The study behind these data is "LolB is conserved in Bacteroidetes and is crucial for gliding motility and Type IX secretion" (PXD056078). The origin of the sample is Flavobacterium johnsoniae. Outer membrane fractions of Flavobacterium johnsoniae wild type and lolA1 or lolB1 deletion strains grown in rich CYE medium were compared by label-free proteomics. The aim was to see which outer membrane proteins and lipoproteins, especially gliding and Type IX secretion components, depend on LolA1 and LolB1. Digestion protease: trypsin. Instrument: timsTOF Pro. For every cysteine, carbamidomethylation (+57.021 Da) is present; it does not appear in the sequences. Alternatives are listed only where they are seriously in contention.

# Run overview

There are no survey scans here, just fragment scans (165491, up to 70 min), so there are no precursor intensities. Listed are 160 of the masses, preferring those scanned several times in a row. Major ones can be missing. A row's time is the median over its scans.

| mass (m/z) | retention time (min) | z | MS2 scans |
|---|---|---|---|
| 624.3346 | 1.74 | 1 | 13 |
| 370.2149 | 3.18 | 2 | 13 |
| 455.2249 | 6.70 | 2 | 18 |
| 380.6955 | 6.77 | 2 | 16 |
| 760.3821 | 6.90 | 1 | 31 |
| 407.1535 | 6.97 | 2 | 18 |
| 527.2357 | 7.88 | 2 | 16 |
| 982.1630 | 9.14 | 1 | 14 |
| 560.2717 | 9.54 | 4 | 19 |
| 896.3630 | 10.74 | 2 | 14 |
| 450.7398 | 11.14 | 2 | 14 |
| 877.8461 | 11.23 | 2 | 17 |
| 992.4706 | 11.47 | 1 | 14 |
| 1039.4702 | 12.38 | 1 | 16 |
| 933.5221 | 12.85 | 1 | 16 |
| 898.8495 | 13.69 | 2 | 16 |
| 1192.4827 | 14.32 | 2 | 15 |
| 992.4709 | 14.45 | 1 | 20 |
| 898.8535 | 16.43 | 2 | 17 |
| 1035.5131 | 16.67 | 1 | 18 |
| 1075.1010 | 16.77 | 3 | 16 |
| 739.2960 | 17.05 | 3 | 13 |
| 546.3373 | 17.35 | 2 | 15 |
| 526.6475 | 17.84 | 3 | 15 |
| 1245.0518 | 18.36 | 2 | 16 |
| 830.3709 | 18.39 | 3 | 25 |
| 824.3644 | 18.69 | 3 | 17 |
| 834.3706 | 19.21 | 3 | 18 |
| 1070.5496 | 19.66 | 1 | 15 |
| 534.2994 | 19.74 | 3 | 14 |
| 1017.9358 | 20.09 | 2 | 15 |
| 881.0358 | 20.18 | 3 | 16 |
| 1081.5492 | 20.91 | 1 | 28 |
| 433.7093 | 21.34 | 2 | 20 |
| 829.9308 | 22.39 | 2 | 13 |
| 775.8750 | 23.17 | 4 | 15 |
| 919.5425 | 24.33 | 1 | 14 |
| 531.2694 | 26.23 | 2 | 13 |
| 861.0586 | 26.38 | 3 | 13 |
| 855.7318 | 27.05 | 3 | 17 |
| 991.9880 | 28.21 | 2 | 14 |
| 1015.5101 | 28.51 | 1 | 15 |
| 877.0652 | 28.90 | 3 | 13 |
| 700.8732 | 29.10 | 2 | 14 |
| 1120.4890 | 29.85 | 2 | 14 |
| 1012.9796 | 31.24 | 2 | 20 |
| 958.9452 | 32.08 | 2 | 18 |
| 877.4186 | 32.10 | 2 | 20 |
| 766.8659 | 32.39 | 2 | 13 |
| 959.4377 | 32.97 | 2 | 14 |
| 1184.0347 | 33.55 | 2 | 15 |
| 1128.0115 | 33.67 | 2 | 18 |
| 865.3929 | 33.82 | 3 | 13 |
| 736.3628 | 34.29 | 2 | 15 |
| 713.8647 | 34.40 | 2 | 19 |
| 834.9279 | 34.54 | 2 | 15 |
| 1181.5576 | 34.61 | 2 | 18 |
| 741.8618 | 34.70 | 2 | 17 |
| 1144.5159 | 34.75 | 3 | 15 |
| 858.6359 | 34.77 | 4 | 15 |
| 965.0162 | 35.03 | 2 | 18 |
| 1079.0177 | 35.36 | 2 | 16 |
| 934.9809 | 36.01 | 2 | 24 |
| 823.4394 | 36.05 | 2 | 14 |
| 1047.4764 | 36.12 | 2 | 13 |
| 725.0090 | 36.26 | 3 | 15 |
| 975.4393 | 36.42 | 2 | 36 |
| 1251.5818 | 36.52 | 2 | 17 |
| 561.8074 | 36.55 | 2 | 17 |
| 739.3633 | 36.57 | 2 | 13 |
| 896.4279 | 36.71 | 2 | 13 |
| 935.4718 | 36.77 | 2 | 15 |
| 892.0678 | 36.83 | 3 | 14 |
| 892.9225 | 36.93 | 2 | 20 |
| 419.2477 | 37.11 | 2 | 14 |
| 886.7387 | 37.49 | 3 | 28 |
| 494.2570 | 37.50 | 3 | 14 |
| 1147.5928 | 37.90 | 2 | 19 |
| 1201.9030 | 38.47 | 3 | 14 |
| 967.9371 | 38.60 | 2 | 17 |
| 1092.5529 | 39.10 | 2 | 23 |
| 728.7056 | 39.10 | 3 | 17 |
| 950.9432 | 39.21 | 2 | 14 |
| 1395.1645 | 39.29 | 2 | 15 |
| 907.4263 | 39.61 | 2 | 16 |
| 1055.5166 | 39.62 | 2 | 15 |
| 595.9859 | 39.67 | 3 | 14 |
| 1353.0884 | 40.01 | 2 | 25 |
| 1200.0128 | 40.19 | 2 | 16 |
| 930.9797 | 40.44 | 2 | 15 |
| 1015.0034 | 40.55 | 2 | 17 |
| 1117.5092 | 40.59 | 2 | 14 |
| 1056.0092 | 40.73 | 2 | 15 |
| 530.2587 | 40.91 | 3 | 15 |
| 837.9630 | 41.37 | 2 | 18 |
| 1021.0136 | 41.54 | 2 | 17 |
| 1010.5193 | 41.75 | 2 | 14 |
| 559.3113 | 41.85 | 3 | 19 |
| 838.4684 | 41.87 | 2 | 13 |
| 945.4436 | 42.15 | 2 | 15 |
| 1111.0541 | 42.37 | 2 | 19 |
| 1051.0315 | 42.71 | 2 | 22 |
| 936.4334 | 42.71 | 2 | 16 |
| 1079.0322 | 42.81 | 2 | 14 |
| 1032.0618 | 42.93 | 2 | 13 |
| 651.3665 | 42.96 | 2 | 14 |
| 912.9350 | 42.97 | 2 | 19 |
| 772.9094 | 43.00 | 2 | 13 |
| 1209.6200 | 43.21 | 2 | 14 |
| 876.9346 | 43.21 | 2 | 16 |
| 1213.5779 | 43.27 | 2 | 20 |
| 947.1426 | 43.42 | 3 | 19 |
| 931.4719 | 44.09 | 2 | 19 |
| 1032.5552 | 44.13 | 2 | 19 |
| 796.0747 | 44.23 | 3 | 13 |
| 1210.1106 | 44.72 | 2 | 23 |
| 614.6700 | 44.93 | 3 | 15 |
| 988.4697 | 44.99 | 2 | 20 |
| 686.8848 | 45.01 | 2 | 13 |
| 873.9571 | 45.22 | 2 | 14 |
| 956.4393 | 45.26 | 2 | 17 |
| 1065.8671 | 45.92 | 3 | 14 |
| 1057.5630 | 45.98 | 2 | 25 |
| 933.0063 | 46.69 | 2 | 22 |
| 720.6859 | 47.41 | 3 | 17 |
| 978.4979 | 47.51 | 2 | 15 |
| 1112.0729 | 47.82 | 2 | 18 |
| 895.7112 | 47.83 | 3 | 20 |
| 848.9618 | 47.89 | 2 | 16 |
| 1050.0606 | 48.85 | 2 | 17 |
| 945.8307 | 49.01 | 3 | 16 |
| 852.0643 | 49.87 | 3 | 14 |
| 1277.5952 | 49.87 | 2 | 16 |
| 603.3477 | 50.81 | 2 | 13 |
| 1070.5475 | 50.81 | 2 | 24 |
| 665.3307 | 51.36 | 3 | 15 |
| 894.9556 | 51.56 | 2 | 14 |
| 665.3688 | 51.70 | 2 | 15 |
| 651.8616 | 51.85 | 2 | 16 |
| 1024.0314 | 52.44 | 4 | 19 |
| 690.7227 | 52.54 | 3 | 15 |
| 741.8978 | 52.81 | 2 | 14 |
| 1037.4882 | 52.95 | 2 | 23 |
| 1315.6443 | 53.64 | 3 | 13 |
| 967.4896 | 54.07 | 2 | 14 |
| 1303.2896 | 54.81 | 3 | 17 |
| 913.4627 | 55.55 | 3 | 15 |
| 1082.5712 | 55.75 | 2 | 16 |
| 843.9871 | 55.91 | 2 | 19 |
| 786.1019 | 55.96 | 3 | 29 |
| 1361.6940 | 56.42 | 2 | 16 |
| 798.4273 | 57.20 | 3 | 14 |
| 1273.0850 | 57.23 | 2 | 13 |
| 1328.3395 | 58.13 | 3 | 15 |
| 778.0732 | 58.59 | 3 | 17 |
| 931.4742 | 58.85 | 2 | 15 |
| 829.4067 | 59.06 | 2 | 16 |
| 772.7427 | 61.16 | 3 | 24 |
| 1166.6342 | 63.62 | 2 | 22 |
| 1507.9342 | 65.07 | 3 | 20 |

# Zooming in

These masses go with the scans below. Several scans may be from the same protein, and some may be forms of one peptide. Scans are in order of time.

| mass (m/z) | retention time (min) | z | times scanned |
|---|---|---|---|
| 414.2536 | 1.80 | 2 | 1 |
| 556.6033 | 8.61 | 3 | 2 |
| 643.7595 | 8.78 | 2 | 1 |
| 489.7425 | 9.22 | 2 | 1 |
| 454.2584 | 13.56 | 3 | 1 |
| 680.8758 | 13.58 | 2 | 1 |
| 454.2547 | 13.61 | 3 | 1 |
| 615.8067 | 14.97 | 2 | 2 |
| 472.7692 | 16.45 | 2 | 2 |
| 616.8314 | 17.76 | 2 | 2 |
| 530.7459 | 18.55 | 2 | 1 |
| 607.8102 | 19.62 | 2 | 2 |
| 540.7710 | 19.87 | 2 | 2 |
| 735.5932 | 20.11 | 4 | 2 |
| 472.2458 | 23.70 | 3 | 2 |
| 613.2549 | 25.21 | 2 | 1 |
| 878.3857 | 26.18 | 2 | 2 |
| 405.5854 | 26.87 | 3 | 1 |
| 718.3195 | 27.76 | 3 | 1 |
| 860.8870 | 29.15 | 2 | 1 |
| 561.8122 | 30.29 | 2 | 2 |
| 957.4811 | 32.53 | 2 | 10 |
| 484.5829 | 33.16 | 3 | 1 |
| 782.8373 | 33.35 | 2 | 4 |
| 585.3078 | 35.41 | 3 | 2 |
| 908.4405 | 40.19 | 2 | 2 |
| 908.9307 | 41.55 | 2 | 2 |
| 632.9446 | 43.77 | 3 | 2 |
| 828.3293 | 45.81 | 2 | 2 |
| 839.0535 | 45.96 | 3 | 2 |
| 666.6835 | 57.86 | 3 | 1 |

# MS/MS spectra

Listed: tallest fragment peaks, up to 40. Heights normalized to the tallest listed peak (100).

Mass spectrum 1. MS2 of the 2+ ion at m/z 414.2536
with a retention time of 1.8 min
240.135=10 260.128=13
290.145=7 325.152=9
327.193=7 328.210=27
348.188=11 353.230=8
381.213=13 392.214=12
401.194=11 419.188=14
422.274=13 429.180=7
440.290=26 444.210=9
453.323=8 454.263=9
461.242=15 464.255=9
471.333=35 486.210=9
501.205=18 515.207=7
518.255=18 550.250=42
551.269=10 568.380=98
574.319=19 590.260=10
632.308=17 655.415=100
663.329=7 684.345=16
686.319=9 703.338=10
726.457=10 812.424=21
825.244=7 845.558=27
Top candidate: TASPPVKK, probability 0.99
From: Multicopper oxidase, type 3 (Fjoh_3078, A5FFC4)
Assigned peaks: y6 at 655.415; y5 at 568.380; y4 at 471.333; y6(2+) at 328.210; b3 at 260.128; int SPPV at 381.213; y7 at 726.457; y4-18 at 453.323

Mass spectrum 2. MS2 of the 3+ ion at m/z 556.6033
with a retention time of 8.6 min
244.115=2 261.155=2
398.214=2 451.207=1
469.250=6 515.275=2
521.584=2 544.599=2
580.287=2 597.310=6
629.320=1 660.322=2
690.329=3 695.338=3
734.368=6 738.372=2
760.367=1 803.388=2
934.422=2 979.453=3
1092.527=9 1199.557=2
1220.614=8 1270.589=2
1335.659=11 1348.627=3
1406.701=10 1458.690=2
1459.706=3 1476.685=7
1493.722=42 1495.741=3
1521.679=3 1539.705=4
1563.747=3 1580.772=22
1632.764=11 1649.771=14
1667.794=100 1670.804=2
Top candidate: SSSADKINMHQAHNK, probability 0.99
From: Multicopper oxidase, type 3 (Fjoh_3078, A5FFC4)
Assigned peaks: p at 1667.794; y13 at 1493.722; y14 at 1580.772; y11 at 1335.659; y12 at 1406.701; y9 at 1092.527; y10 at 1220.614; y13-17 at 1476.685; y6 at 734.368; y5 at 597.310; y4 at 469.250; b14 at 1521.679; y8 at 979.453; y12-17(2+) at 695.338; y14-17 at 1563.747; b11 at 1199.557; b9 at 934.422; y5-17 at 580.287; b12 at 1270.589; y2 at 261.155; y3 at 398.214; b8 at 803.388; int QAHN at 451.207

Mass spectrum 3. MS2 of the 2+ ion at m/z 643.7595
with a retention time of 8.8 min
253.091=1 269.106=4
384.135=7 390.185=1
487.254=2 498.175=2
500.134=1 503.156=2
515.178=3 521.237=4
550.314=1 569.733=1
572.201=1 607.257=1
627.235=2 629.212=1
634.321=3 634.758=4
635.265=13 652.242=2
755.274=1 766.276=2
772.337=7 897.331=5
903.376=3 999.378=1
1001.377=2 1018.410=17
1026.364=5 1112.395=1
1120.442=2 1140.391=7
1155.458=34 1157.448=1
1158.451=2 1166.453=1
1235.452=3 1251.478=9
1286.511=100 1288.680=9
Top candidate: MHDMHNMENK, probability 0.99
From: Multicopper oxidase, type 3 (Fjoh_3078, A5FFC4)
Assigned peaks: p at 1286.511; y9 at 1155.458; y8 at 1018.410; b9 at 1140.391; b3 at 384.135; y6 at 772.337; b7 at 897.331; b8 at 1026.364; y4 at 521.237; b2 at 269.106; p-18(2+) at 634.758; y7 at 903.376; b4 at 515.178; int DMHN at 498.175; b6 at 766.276; y8-17 at 1001.377; b5 at 652.242; y9-17(2+) at 569.733

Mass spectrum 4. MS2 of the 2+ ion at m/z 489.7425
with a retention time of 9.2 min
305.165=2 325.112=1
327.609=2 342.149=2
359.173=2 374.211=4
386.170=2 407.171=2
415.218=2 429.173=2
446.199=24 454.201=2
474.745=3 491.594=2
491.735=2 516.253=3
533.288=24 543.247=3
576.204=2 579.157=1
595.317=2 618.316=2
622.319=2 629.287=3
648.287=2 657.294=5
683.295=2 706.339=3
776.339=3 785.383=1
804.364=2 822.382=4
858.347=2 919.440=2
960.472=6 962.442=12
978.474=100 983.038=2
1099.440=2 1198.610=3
Top candidate: RSSDPNFR, probability 0.99
From: Multicopper oxidase, type 3 (Fjoh_3078, A5FFC4)
Assigned peaks: p at 978.474; b4 at 446.199; y4 at 533.288; b6 at 657.294; y7 at 822.382; y4-17 at 516.253; b5 at 543.247; b4-17 at 429.173; y6-18(2+) at 359.173; b7 at 804.364; y2-17 at 305.165

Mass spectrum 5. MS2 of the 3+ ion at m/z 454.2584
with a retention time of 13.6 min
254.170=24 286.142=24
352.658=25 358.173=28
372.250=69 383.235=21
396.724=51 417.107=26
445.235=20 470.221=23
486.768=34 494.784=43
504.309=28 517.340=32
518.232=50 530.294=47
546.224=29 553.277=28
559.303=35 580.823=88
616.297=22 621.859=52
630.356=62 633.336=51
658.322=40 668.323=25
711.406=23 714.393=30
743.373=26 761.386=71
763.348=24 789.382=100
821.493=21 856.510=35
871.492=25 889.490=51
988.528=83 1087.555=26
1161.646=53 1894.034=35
Top candidate: TVTAVKEEMPKK, probability 0.99
From: Multicopper oxidase, type 3 (Fjoh_3078, A5FFC4)
Assigned peaks: y10(2+) at 580.823; y6 at 761.386; y11(2+) at 630.356; y7 at 889.490; int KEEM at 518.232; y9(2+) at 530.294; y8(2+) at 494.784; y6-18 at 743.373; b7-18 at 711.406

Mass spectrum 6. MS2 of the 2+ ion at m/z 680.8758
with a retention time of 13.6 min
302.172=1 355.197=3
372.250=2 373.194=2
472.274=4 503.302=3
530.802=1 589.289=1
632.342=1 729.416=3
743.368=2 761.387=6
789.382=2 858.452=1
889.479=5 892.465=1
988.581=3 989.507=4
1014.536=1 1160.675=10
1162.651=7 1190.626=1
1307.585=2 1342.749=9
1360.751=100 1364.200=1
Top candidate: TVTAVKEEMPKK, probability 0.99
From: Multicopper oxidase, type 3 (Fjoh_3078, A5FFC4)
Assigned peaks: p at 1360.751; y6 at 761.387; y7 at 889.479; b9 at 989.507; b5 at 472.274; b7 at 729.416; b4-18 at 355.197; y4 at 503.302; y6-18 at 743.368; b3 at 302.172; b8 at 858.452; y5 at 632.342

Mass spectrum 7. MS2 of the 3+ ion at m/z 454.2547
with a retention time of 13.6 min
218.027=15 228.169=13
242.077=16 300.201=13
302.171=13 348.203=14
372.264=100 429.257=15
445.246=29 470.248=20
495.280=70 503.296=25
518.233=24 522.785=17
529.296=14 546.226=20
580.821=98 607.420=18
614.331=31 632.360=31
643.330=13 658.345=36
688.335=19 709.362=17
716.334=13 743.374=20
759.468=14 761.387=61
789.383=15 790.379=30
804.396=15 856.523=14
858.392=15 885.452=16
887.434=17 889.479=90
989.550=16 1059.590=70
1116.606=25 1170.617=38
Same neutral mass as scan 6, in a different charge state and at about the same time. The peaks in common include scan 6's b3, y4, y6 and y7.
Top candidate: TVTAVKEEMPKK, probability 0.99
From: Multicopper oxidase, type 3 (Fjoh_3078, A5FFC4)
Assigned peaks: y3 at 372.264; y10(2+) at 580.821; y7 at 889.479; y9 at 1059.590; y6 at 761.387; y5-18 at 614.331; y7(2+) at 445.246; y4 at 503.296; y6-18 at 743.374; int VK at 228.169; b3 at 302.171

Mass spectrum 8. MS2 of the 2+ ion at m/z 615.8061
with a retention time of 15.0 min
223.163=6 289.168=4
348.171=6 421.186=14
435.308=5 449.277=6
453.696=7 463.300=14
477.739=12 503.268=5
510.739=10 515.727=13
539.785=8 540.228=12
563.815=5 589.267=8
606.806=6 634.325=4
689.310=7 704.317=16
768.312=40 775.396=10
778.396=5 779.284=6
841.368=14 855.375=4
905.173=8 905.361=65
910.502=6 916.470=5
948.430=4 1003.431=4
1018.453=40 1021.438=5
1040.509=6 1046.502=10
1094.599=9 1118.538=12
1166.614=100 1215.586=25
Top candidate: IVLHNNSMM[Oxidation]R, probability 0.50; else IVLHNNSM[Oxidation]MR, probability 0.40
These differ only in where the modification sits.
From: Multicopper oxidase, type 3 (Fjoh_3078, A5FFC4)
Assigned peaks, assuming the first: y7 at 905.361; y6 at 768.312; y8 at 1018.453; y6-64 at 704.317; y7-64 at 841.368; b4 at 463.300; y4 at 540.228; p-18(2+) at 606.806; a4 at 435.308

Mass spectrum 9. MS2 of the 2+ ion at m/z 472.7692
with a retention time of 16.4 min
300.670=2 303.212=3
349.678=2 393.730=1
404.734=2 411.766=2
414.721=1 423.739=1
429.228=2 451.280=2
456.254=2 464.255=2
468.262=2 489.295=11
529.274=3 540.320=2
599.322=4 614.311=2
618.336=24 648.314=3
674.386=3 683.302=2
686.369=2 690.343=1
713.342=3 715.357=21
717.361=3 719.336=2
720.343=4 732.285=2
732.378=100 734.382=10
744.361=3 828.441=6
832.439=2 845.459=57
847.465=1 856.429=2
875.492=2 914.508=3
Top candidate: VLNEWKR, probability 0.99
From: Multicopper oxidase, type 3 (Fjoh_3078, A5FFC4)
Assigned peaks: y5 at 732.378; y6 at 845.459; y4 at 618.336; y5-17 at 715.357; y3 at 489.295; y6-17 at 828.441; y2 at 303.212; p-17(2+) at 464.255; y4-18(2+) at 300.670; b4 at 456.254; y6-17(2+) at 414.721

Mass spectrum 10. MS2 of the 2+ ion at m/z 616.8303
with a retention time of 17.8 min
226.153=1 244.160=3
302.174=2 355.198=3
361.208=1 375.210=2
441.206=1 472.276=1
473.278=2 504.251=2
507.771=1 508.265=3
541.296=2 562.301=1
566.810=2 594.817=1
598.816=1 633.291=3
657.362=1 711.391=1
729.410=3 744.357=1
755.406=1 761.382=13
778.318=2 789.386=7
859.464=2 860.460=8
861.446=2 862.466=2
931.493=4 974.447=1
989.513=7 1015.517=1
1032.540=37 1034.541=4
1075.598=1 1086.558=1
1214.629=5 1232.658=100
Relative to scan 6, the neutral mass is about 128.09 Da lighter. The peaks in common include scan 6's b3, b5, b7 and b9. Moved by the same mass: that scan's y4 to 375.210 (y3 here), y5 to 504.251 (y4 here), y6 to 633.291 (y5 here), y7 to 761.382 (y6 here).
Top candidate: TVTAVKEEMPK, probability 0.99
From: Multicopper oxidase, type 3 (Fjoh_3078, A5FFC4)
Assigned peaks: p at 1232.658; y9 at 1032.540; y6 at 761.382; y7 at 860.460; b9 at 989.513; y8 at 931.493; y9-17(2+) at 508.265; y5 at 633.291; b7 at 729.410; b4-18 at 355.198; b3 at 302.174; y3 at 375.210; y4 at 504.251; b10 at 1086.558; b7-18 at 711.391; y6-17 at 744.357; b5 at 472.276; y9-17 at 1015.517; y9-18(2+) at 507.771

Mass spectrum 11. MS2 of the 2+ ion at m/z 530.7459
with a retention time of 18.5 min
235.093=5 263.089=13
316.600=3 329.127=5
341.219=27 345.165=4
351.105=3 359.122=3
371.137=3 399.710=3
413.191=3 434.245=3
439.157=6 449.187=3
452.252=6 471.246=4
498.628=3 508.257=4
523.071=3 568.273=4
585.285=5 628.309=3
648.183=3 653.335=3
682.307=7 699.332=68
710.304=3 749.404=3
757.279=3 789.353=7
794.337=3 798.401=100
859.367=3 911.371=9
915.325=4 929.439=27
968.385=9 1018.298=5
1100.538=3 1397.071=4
Top candidate: MMVNDEPPK, probability 0.99
From: Multicopper oxidase, type 3 (Fjoh_3078, A5FFC4)
Assigned peaks: y7 at 798.401; y6 at 699.332; y3 at 341.219; y8 at 929.439; b2 at 263.089; y6-17 at 682.307; y4-18 at 452.252; a2 at 235.093; y5 at 585.285; int NDE at 359.122

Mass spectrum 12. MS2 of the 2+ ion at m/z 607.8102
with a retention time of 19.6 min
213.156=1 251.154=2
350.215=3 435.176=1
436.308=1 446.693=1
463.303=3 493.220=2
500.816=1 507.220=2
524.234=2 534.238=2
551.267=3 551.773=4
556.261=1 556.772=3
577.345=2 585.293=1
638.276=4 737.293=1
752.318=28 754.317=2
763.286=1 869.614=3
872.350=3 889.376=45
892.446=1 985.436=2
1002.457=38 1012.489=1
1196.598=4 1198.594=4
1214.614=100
Top candidate: IVLHNNSMMR, probability 0.99
From: Multicopper oxidase, type 3 (Fjoh_3078, A5FFC4)
Assigned peaks: p at 1214.614; y7 at 889.376; y8 at 1002.457; y6 at 752.318; y5 at 638.276; y9(2+) iso1 at 551.773; b4 at 463.303; y9(2+) at 551.267; y7-17 at 872.350; y8-17(2+) at 493.220; b5 at 577.345; y8-17 at 985.436; y4 at 524.234

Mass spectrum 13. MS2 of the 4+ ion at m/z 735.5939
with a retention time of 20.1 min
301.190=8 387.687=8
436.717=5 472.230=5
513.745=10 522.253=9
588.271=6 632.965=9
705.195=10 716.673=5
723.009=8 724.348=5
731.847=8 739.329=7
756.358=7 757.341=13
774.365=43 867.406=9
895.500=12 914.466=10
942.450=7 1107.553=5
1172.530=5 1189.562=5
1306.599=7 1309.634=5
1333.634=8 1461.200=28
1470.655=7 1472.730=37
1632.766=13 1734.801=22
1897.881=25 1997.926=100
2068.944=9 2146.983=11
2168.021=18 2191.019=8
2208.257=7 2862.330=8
Top candidate: SVKEESNPATYTCPMHPDIHESKPGK, probability 0.90
From: Multicopper oxidase, type 3 (Fjoh_3078, A5FFC4)
Assigned peaks: y17 at 1997.926; b7 at 774.365; y13 at 1472.730; y14 at 1632.766; b7-17 at 757.341; y8 at 895.500; b10-17(2+) at 513.745; y18 at 2068.944; y16(3+) at 632.965; y15(2+) at 867.406; b10(2+) at 522.253; y3 at 301.190; b7(2+) at 387.687; b9 at 942.450; b7-18 at 756.358

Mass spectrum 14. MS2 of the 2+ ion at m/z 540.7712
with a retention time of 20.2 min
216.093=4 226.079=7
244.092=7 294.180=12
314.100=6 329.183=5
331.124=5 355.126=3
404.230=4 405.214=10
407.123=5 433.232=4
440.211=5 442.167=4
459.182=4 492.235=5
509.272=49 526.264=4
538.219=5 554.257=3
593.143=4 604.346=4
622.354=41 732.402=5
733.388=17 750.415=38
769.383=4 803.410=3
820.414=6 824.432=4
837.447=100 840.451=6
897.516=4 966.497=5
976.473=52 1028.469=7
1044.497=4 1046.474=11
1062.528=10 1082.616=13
Top candidate: NESQLSQFK, probability 0.99
From: Multicopper oxidase, type 3 (Fjoh_3078, A5FFC4)
Assigned peaks: y7 at 837.447; y4 at 509.272; y5 at 622.354; y6 at 750.415; y6-17 at 733.388; y2 at 294.180; y3-17 at 405.214; b2 at 244.092; b2-18 at 226.079; y7-17 at 820.414; b3-17 at 314.100; b3 at 331.124; int SQL at 329.183; y8 at 966.497; y6-18 at 732.402; y5-18 at 604.346; b4 at 459.182; y3-18 at 404.230; b5-18 at 554.257

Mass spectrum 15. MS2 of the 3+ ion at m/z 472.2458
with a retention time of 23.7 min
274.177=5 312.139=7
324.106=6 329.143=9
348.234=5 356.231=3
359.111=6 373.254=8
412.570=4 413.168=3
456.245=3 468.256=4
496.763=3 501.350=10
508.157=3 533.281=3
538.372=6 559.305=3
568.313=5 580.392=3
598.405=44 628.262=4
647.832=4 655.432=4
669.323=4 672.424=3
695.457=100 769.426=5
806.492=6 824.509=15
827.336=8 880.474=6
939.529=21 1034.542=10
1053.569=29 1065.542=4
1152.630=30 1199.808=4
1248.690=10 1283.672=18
Relative to scan 11, this peptide measures about 354.24 Da heavier. Moved by the same mass: that scan's y3 to 695.457 (y6 here), y5 to 939.529 (y8 here), y6 to 1053.569 (y9 here), y7 to 1152.630 (y10 here), y8 to 1283.672 (y11 here).
Top candidate: MMVNDEPPKVVR, probability 0.99
From: Multicopper oxidase, type 3 (Fjoh_3078, A5FFC4)
Assigned peaks: y6 at 695.457; y5 at 598.405; y10 at 1152.630; y9 at 1053.569; y8 at 939.529; y11 at 1283.672; y7 at 824.509; y4 at 501.350; int VND at 329.143; y3 at 373.254; y7-18 at 806.492; y6(2+) at 348.234; y10-17(2+) at 568.313; y3-17 at 356.231

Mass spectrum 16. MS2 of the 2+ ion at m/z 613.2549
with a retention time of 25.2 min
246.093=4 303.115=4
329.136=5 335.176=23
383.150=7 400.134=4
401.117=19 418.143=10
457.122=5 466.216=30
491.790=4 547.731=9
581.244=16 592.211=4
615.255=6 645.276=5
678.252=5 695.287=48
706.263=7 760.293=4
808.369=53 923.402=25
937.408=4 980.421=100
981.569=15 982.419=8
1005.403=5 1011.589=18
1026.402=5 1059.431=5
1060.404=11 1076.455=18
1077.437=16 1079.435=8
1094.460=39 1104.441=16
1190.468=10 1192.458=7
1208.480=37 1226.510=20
Top candidate: MNGDLNDMGMK, probability 0.99
From: Multicopper oxidase, type 3 (Fjoh_3078, A5FFC4)
Assigned peaks: y9 at 980.421; y7 at 808.369; y6 at 695.287; y10 at 1094.460; y4 at 466.216; y8 at 923.402; y3 at 335.176; b4-17 at 401.117; y10-18 at 1076.455; y10-17 at 1077.437; y5 at 581.244; b4 at 418.143; y10(2+) at 547.731; y6-17 at 678.252; b6 at 645.276; b4-18 at 400.134; b3 at 303.115; b2 at 246.093; b7 at 760.293

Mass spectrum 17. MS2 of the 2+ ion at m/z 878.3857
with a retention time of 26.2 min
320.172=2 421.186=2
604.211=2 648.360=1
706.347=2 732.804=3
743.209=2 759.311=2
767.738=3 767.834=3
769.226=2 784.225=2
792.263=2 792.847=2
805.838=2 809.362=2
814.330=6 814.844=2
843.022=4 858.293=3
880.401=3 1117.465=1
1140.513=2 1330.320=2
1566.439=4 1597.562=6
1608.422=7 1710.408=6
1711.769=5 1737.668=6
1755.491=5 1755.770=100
Top candidate: GSKDMPMEMDKEETK, probability 0.55
From: Multicopper oxidase, type 3 (Fjoh_3078, A5FFC4), if the peptide is right
Assigned peaks: p at 1755.770; y7 at 880.401; y9 at 1140.513

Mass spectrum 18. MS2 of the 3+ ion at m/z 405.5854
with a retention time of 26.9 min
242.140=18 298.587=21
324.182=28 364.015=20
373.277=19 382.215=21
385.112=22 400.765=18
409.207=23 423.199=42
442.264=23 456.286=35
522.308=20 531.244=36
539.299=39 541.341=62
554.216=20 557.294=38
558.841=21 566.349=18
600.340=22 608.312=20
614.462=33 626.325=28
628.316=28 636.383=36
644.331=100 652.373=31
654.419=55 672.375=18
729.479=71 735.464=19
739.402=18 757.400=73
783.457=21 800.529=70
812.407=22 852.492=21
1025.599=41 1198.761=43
Top candidate: VVSEADKILIK, probability 0.90
From: Multicopper oxidase, type 3 (Fjoh_3078, A5FFC4)
Assigned peaks: y6 at 729.479; y7 at 800.529; y8-18(2+) at 456.286; y5 at 614.462; y3 at 373.277; y7(2+) at 400.765

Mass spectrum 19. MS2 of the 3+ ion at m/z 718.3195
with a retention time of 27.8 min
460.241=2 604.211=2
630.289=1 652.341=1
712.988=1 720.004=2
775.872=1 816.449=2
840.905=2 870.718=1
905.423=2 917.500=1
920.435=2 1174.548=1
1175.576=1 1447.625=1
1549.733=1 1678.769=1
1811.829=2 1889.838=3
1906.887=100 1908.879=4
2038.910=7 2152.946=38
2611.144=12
Top candidate: DMPMEMDKEETKLDTPDK, probability 0.99
From: Multicopper oxidase, type 3 (Fjoh_3078, A5FFC4)
Assigned peaks: y16 at 1906.887; p at 2152.946; y16-17 at 1889.838; y15(2+) at 905.423; b5 at 604.211; y4 at 460.241; y7 at 816.449; y13 at 1549.733; y11(2+) at 652.341; y14 at 1678.769; y8 at 917.500; y10 at 1175.576

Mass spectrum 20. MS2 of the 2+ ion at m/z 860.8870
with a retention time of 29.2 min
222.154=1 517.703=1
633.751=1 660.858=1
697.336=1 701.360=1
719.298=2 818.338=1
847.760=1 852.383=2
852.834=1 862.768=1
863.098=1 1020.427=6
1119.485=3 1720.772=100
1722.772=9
Top candidate: RMNAMDVSDVYYEK, probability 0.60
From: Multicopper oxidase, type 3 (Fjoh_3078, A5FFC4), if the peptide is right
Assigned peaks: p at 1720.772; b9 at 1020.427; b10 at 1119.485; p-17(2+) at 852.383; b6 at 719.298; y5 at 701.360

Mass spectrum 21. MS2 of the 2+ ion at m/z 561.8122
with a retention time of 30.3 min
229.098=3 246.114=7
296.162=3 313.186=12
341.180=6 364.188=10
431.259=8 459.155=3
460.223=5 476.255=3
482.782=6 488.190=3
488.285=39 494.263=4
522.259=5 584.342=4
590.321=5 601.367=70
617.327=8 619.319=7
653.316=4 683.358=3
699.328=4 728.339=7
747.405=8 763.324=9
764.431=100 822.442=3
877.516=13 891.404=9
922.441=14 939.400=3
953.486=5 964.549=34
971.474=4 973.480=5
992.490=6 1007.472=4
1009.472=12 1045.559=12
Top candidate: SASLYIGNGIK, probability 0.99
From: Multicopper oxidase, type 3 (Fjoh_3078, A5FFC4)
Assigned peaks: y7 at 764.431; y6 at 601.367; y5 at 488.285; y9 at 964.549; y8 at 877.516; int SLY at 364.188; b6-18 at 617.327; y4 at 431.259; y7-17 at 747.405; b4-18 at 341.180; y9(2+) at 482.782; b5 at 522.259; a5 at 494.263; y6-17 at 584.342

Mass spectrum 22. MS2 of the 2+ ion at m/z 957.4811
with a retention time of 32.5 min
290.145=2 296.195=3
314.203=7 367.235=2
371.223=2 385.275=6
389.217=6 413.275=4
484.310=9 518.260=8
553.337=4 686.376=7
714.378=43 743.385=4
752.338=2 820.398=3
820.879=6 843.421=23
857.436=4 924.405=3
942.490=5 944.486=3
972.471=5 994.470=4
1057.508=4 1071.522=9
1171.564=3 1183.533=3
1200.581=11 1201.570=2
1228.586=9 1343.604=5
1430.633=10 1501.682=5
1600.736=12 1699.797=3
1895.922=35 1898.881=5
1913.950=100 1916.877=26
Top candidate: ITVVASDGNDVEPVEVDR, probability 0.99
From: Multicopper oxidase, type 3 (Fjoh_3078, A5FFC4)
Assigned peaks: p at 1913.950; y6 at 714.378; y7 at 843.421; y15 at 1600.736; b12 at 1200.581; y13 at 1430.633; b11 at 1071.522; b5 at 484.310; y11 at 1228.586; y4 at 518.260; b7 at 686.376; b3 at 314.203; y3 at 389.217; y14 at 1501.682; y12 at 1343.604; b10 at 972.471; y8 at 942.490; y9 at 1057.508; b8 at 743.385; b4 at 413.275; b9 at 857.436; b6-18 at 553.337; y16 at 1699.797; y10 at 1171.564; b12-17 at 1183.533; b3-18 at 296.195; y2 at 290.145

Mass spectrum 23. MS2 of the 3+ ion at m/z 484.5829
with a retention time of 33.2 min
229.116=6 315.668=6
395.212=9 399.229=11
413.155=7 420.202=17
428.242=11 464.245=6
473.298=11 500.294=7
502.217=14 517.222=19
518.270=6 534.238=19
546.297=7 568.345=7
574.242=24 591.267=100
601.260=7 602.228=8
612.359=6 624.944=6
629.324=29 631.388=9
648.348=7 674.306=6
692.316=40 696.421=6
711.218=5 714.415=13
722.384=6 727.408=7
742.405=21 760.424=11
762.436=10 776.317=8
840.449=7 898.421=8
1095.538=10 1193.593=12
Top candidate: ELKFELTGNMNR, probability 0.90
From: Multicopper oxidase, type 3 (Fjoh_3078, A5FFC4)
Assigned peaks: y5 at 591.267; y6 at 692.316; b5-18 at 629.324; y5-17 at 574.242; y4-17 at 517.222; y3 at 420.202; b6 at 760.424; y6-18 at 674.306

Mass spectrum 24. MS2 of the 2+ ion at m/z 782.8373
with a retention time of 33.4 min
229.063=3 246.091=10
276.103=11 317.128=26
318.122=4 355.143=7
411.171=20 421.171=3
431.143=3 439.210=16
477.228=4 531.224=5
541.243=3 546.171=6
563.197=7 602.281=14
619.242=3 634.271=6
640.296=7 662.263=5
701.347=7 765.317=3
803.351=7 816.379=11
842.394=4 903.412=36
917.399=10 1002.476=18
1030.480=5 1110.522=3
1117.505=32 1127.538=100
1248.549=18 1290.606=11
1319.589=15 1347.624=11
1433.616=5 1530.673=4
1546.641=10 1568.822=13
Top candidate: MNAMDVSDVYYEK, probability 0.99
From: Multicopper oxidase, type 3 (Fjoh_3078, A5FFC4)
Assigned peaks: y7 at 903.412; y9 at 1117.505; b3 at 317.128; y10 at 1248.549; y8 at 1002.476; y11 at 1319.589; y4 at 602.281; y6 at 816.379; b2 at 246.091; b5 at 563.197; y5 at 701.347; b5-17 at 546.171; a6 at 634.271; b6 at 662.263; y12 at 1433.616; b4-17 at 431.143; b2-17 at 229.063
Likely also present: SMGYPLNYYDNTK, 2+, precursor 783.35. Ions: b3 at 276.103; y4 at 477.228; y5 at 640.296; y7 at 917.399; y8 at 1030.480; y9 at 1127.538; y10 at 1290.606; y11 at 1347.624

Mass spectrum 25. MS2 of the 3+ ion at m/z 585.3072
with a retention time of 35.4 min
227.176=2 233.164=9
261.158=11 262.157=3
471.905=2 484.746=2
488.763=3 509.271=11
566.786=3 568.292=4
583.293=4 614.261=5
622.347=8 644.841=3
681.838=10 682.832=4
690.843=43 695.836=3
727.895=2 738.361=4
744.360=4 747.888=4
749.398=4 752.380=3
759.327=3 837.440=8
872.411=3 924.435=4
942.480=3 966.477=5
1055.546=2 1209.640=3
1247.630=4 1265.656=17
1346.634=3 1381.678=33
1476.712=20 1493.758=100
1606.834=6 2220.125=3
Compared with scan 14, the neutral mass is about 673.37 Da heavier. The peaks in common include that scan's y4, y5, y7 and y8.
Top candidate: FLIN[Deamidated]GKNESQLSQFK, probability 0.95
From: Multicopper oxidase, type 3 (Fjoh_3078, A5FFC4)
Assigned peaks: y13 at 1493.758; y12(2+) at 690.843; y13-17 at 1476.712; y11 at 1265.656; b2 at 261.158; y4 at 509.271; y12-18(2+) at 681.838; a2 at 233.164; y5 at 622.347; y7 at 837.440; y14 at 1606.834; y8 at 966.477; y11-18 at 1247.630; b10(2+) at 566.786; int LI at 227.176

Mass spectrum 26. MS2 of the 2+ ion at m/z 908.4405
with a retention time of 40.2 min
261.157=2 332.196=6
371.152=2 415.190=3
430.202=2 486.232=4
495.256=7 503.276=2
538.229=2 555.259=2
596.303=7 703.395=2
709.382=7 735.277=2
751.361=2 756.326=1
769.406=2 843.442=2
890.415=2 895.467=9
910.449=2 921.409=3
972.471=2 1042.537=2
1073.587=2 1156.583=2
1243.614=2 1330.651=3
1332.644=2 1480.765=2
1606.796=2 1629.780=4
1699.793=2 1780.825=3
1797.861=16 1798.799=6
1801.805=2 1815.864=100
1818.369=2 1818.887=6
Top candidate: VSNGGASSNFWLTYAGGK, probability 0.99
From: Multicopper oxidase, type 3 (Fjoh_3078, A5FFC4)
Assigned peaks: p at 1815.864; y8 at 895.467; y5 at 495.256; y6 at 596.303; y7 at 709.382; y4 at 332.196; b6 at 486.232; y16 at 1629.780; y12 at 1330.651; b10 at 921.409; b5 at 415.190; y9 at 1042.537; y10 at 1156.583; y17-17 at 1699.793; b7-18 at 555.259; y3 at 261.157; y11 at 1243.614; b9-18 at 756.326

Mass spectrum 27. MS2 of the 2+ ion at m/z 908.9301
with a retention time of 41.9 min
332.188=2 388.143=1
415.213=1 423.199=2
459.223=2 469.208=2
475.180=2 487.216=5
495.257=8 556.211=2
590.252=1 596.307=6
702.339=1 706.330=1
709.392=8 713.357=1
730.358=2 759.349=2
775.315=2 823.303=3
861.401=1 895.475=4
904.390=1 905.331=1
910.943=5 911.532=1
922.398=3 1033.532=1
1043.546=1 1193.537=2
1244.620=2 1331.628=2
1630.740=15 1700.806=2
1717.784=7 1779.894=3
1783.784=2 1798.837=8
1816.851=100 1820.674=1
Compared with scan 26, this peptide measures about 0.98 Da heavier. Recurring here: that scan's y4, y5, y6, y7 and y8. Moved by the same mass: scan 26's b6 to 487.216, b10 to 922.398, y16 to 1630.740.
Top candidate: VSN[Deamidated]GGASSNFWLTYAGGK, probability 0.85; else VSNGGASSN[Deamidated]FWLTYAGGK, probability 0.05
These differ only in where the modification sits.
From: Multicopper oxidase, type 3 (Fjoh_3078, A5FFC4)
Assigned peaks, assuming the first: p at 1816.851; y16 at 1630.740; y5 at 495.257; y7 at 709.392; y17 at 1717.784; y6 at 596.307; b6 at 487.216; y8 at 895.475; b10 at 922.398; b6-18 at 469.208; b9 at 775.315; a6 at 459.223; y4 at 332.188; b10-18 at 904.390

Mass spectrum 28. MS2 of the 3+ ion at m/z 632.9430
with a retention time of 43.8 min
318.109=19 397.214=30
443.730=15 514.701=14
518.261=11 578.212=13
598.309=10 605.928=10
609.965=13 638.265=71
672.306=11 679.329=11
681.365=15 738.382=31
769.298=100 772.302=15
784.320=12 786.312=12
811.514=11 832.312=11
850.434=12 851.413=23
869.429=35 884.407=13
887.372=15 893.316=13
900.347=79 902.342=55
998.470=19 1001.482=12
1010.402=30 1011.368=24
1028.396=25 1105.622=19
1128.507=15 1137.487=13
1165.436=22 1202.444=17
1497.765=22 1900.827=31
Top candidate: LKYFEGMQMMNDMMK, probability 0.90
From: Multicopper oxidase, type 3 (Fjoh_3078, A5FFC4)
Assigned peaks: y6 at 769.298; y7 at 900.347; y5 at 638.265; b7 at 869.429; b6 at 738.382; y8-18 at 1010.402; y8 at 1028.396; y8-17 at 1011.368; b7-18 at 851.413; int EGM at 318.109; b5 at 681.365; b9 at 1128.507; y8(2+) at 514.701

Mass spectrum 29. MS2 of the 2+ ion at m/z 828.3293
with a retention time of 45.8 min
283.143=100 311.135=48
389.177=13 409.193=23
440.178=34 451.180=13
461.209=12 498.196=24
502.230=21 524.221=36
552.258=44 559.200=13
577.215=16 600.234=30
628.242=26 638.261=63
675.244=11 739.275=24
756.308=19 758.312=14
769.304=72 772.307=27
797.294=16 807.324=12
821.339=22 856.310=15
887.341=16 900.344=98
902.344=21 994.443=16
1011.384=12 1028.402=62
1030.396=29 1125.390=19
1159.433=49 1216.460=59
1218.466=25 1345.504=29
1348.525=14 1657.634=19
Against scan 28, this peptide measures about 241.16 Da lighter. The peaks in common include scan 28's y5, y6, y7 and y8. Moved by the same mass: scan 28's b9 to 887.341 (b7 here).
Top candidate: YFEGMQMMNDMMK, probability 0.99
From: Multicopper oxidase, type 3 (Fjoh_3078, A5FFC4)
Assigned peaks: a2 at 283.143; y7 at 900.344; y6 at 769.304; y5 at 638.261; y8 at 1028.402; y10 at 1216.460; y9 at 1159.433; b2 at 311.135; y4 at 524.221; b3 at 440.178; y11 at 1345.504; b5 at 628.242; b6-17 at 739.275; y3 at 409.193; b6 at 756.308; b7 at 887.341; y8-17 at 1011.384

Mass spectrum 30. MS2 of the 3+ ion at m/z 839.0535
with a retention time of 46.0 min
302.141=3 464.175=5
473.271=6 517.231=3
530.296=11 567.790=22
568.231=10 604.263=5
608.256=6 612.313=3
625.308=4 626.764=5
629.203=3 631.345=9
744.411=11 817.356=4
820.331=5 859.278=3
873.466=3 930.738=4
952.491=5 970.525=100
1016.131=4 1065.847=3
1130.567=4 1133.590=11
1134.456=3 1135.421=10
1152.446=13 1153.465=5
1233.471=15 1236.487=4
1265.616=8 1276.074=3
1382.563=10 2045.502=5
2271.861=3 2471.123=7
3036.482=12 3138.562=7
Top candidate: MSLNQMDMNSVMYPEITGPQTK, probability 0.90
From: Multicopper oxidase, type 3 (Fjoh_3078, A5FFC4)
Assigned peaks: y9 at 970.525; b10 at 1152.446; y7 at 744.411; y5 at 530.296; y10 at 1133.590; b12 at 1382.563; b10-17 at 1135.421; y6 at 631.345; y4 at 473.271; y9-18 at 952.491; b7 at 820.331; y8 at 873.466; b10-18 at 1134.456

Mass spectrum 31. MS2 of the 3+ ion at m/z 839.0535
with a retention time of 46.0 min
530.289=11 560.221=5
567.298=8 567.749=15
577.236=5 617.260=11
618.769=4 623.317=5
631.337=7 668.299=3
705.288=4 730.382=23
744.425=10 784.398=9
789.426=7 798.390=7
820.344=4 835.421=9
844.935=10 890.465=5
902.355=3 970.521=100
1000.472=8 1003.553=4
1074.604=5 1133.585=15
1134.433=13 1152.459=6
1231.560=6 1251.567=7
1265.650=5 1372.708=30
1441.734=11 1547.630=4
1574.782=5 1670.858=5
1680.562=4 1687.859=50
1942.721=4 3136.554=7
The same precursor as scan 30 and at about the same time. Shared peaks include that scan's b7, b10, y5, y6, y7, y9 and y10.
Top candidate: MSLNQMDMNSVMYPEITGPQTK, probability 0.90
From: Multicopper oxidase, type 3 (Fjoh_3078, A5FFC4)
Assigned peaks: y9 at 970.521; y10 at 1133.585; b10-18 at 1134.433; y5 at 530.289; y7 at 744.425; y10(2+) at 567.298; y6 at 631.337; b10 at 1152.459; b7 at 820.344

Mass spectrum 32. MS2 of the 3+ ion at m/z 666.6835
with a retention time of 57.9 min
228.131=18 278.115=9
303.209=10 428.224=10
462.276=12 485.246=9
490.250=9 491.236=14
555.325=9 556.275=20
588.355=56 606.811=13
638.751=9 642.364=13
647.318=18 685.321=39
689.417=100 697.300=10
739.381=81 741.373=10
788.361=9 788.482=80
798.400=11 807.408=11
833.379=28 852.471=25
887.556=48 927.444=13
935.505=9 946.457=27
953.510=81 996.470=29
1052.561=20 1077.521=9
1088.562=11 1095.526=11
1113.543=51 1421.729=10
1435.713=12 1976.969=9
Top candidate: YNANALADIVTLNYAMLK, probability 0.90
From: Multicopper oxidase, type 3 (Fjoh_3078, A5FFC4)
Assigned peaks: y6 at 739.381; y8 at 953.510; b8 at 833.379; b9 at 946.457; y7 at 852.471; y9 at 1052.561; b6 at 647.318; y4 at 462.276; y8-18 at 935.505; b2 at 278.115
Likely also present: LAGDAQELESVVVTTALGVK, 3+, precursor 667.36. Ions: b6 at 556.275; y7 at 689.417; b8 at 798.400; y9 at 887.556; b9 at 927.444; b11 at 1113.543

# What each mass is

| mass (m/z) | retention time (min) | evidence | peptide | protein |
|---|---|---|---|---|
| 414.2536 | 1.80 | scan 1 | TASPPVKK | Multicopper oxidase, type 3 (A5FFC4) |
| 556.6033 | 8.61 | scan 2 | SSSADKINMHQAHNK | Multicopper oxidase, type 3 (A5FFC4) |
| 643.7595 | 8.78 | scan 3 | MHDMHNMENK | Multicopper oxidase, type 3 (A5FFC4) |
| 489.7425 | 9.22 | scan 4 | RSSDPNFR | Multicopper oxidase, type 3 (A5FFC4) |
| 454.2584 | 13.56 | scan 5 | TVTAVKEEMPKK | Multicopper oxidase, type 3 (A5FFC4) |
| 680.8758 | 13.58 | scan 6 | TVTAVKEEMPKK | Multicopper oxidase, type 3 (A5FFC4) |
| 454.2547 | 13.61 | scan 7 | TVTAVKEEMPKK | Multicopper oxidase, type 3 (A5FFC4) |
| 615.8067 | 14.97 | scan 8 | IVLHNNSMM[Oxidation]R (site uncertain) | Multicopper oxidase, type 3 (A5FFC4) |
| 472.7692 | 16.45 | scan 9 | VLNEWKR | Multicopper oxidase, type 3 (A5FFC4) |
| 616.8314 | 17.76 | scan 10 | TVTAVKEEMPK | Multicopper oxidase, type 3 (A5FFC4) |
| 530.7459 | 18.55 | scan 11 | MMVNDEPPK | Multicopper oxidase, type 3 (A5FFC4) |
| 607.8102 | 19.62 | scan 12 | IVLHNNSMMR | Multicopper oxidase, type 3 (A5FFC4) |
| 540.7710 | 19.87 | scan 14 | NESQLSQFK | Multicopper oxidase, type 3 (A5FFC4) |
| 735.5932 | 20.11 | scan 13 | SVKEESNPATYTCPMHPDIHESKPGK | Multicopper oxidase, type 3 (A5FFC4) |
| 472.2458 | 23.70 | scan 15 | MMVNDEPPKVVR | Multicopper oxidase, type 3 (A5FFC4) |
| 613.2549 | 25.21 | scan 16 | MNGDLNDMGMK | Multicopper oxidase, type 3 (A5FFC4) |
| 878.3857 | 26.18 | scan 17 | GSKDMPMEMDKEETK (uncertain) | Multicopper oxidase, type 3 (A5FFC4), if the peptide is right |
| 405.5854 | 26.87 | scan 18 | VVSEADKILIK | Multicopper oxidase, type 3 (A5FFC4) |
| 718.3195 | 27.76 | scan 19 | DMPMEMDKEETKLDTPDK | Multicopper oxidase, type 3 (A5FFC4) |
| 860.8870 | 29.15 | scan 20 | RMNAMDVSDVYYEK (uncertain) | Multicopper oxidase, type 3 (A5FFC4), if the peptide is right |
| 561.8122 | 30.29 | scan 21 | SASLYIGNGIK | Multicopper oxidase, type 3 (A5FFC4) |
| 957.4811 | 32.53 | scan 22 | ITVVASDGNDVEPVEVDR | Multicopper oxidase, type 3 (A5FFC4) |
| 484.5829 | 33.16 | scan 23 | ELKFELTGNMNR | Multicopper oxidase, type 3 (A5FFC4) |
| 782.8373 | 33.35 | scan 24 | MNAMDVSDVYYEK | Multicopper oxidase, type 3 (A5FFC4) |
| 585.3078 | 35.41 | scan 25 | FLIN[Deamidated]GKNESQLSQFK | Multicopper oxidase, type 3 (A5FFC4) |
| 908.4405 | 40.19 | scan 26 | VSNGGASSNFWLTYAGGK | Multicopper oxidase, type 3 (A5FFC4) |
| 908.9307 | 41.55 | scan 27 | VSN[Deamidated]GGASSNFWLTYAGGK (site uncertain) | Multicopper oxidase, type 3 (A5FFC4) |
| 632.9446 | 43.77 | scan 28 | LKYFEGMQMMNDMMK | Multicopper oxidase, type 3 (A5FFC4) |
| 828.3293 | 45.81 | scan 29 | YFEGMQMMNDMMK | Multicopper oxidase, type 3 (A5FFC4) |
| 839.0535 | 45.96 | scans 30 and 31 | MSLNQMDMNSVMYPEITGPQTK | Multicopper oxidase, type 3 (A5FFC4) |
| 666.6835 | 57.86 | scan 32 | YNANALADIVTLNYAMLK | Multicopper oxidase, type 3 (A5FFC4) |

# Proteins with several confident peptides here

- Scans 1, 2, 3, 4, 5, 6, 7, 8, 9, 10, 11, 12, 13, 14, 15, 16, 18, 19, 21, 22, 23, 24, 25, 26, 27, 28, 29, 30, 31 and 32: 25 peptides of Multicopper oxidase, type 3 (Fjoh_3078, A5FFC4). These scans cover residues 30-55, 81-92, 95-109, 116-135, 251-258, 316-350, 359-394, 428-438, 447-494, 498-543, 558-569, 578-588 and 595-604 of its 871 residues. Scans 17 and 20 may belong here too.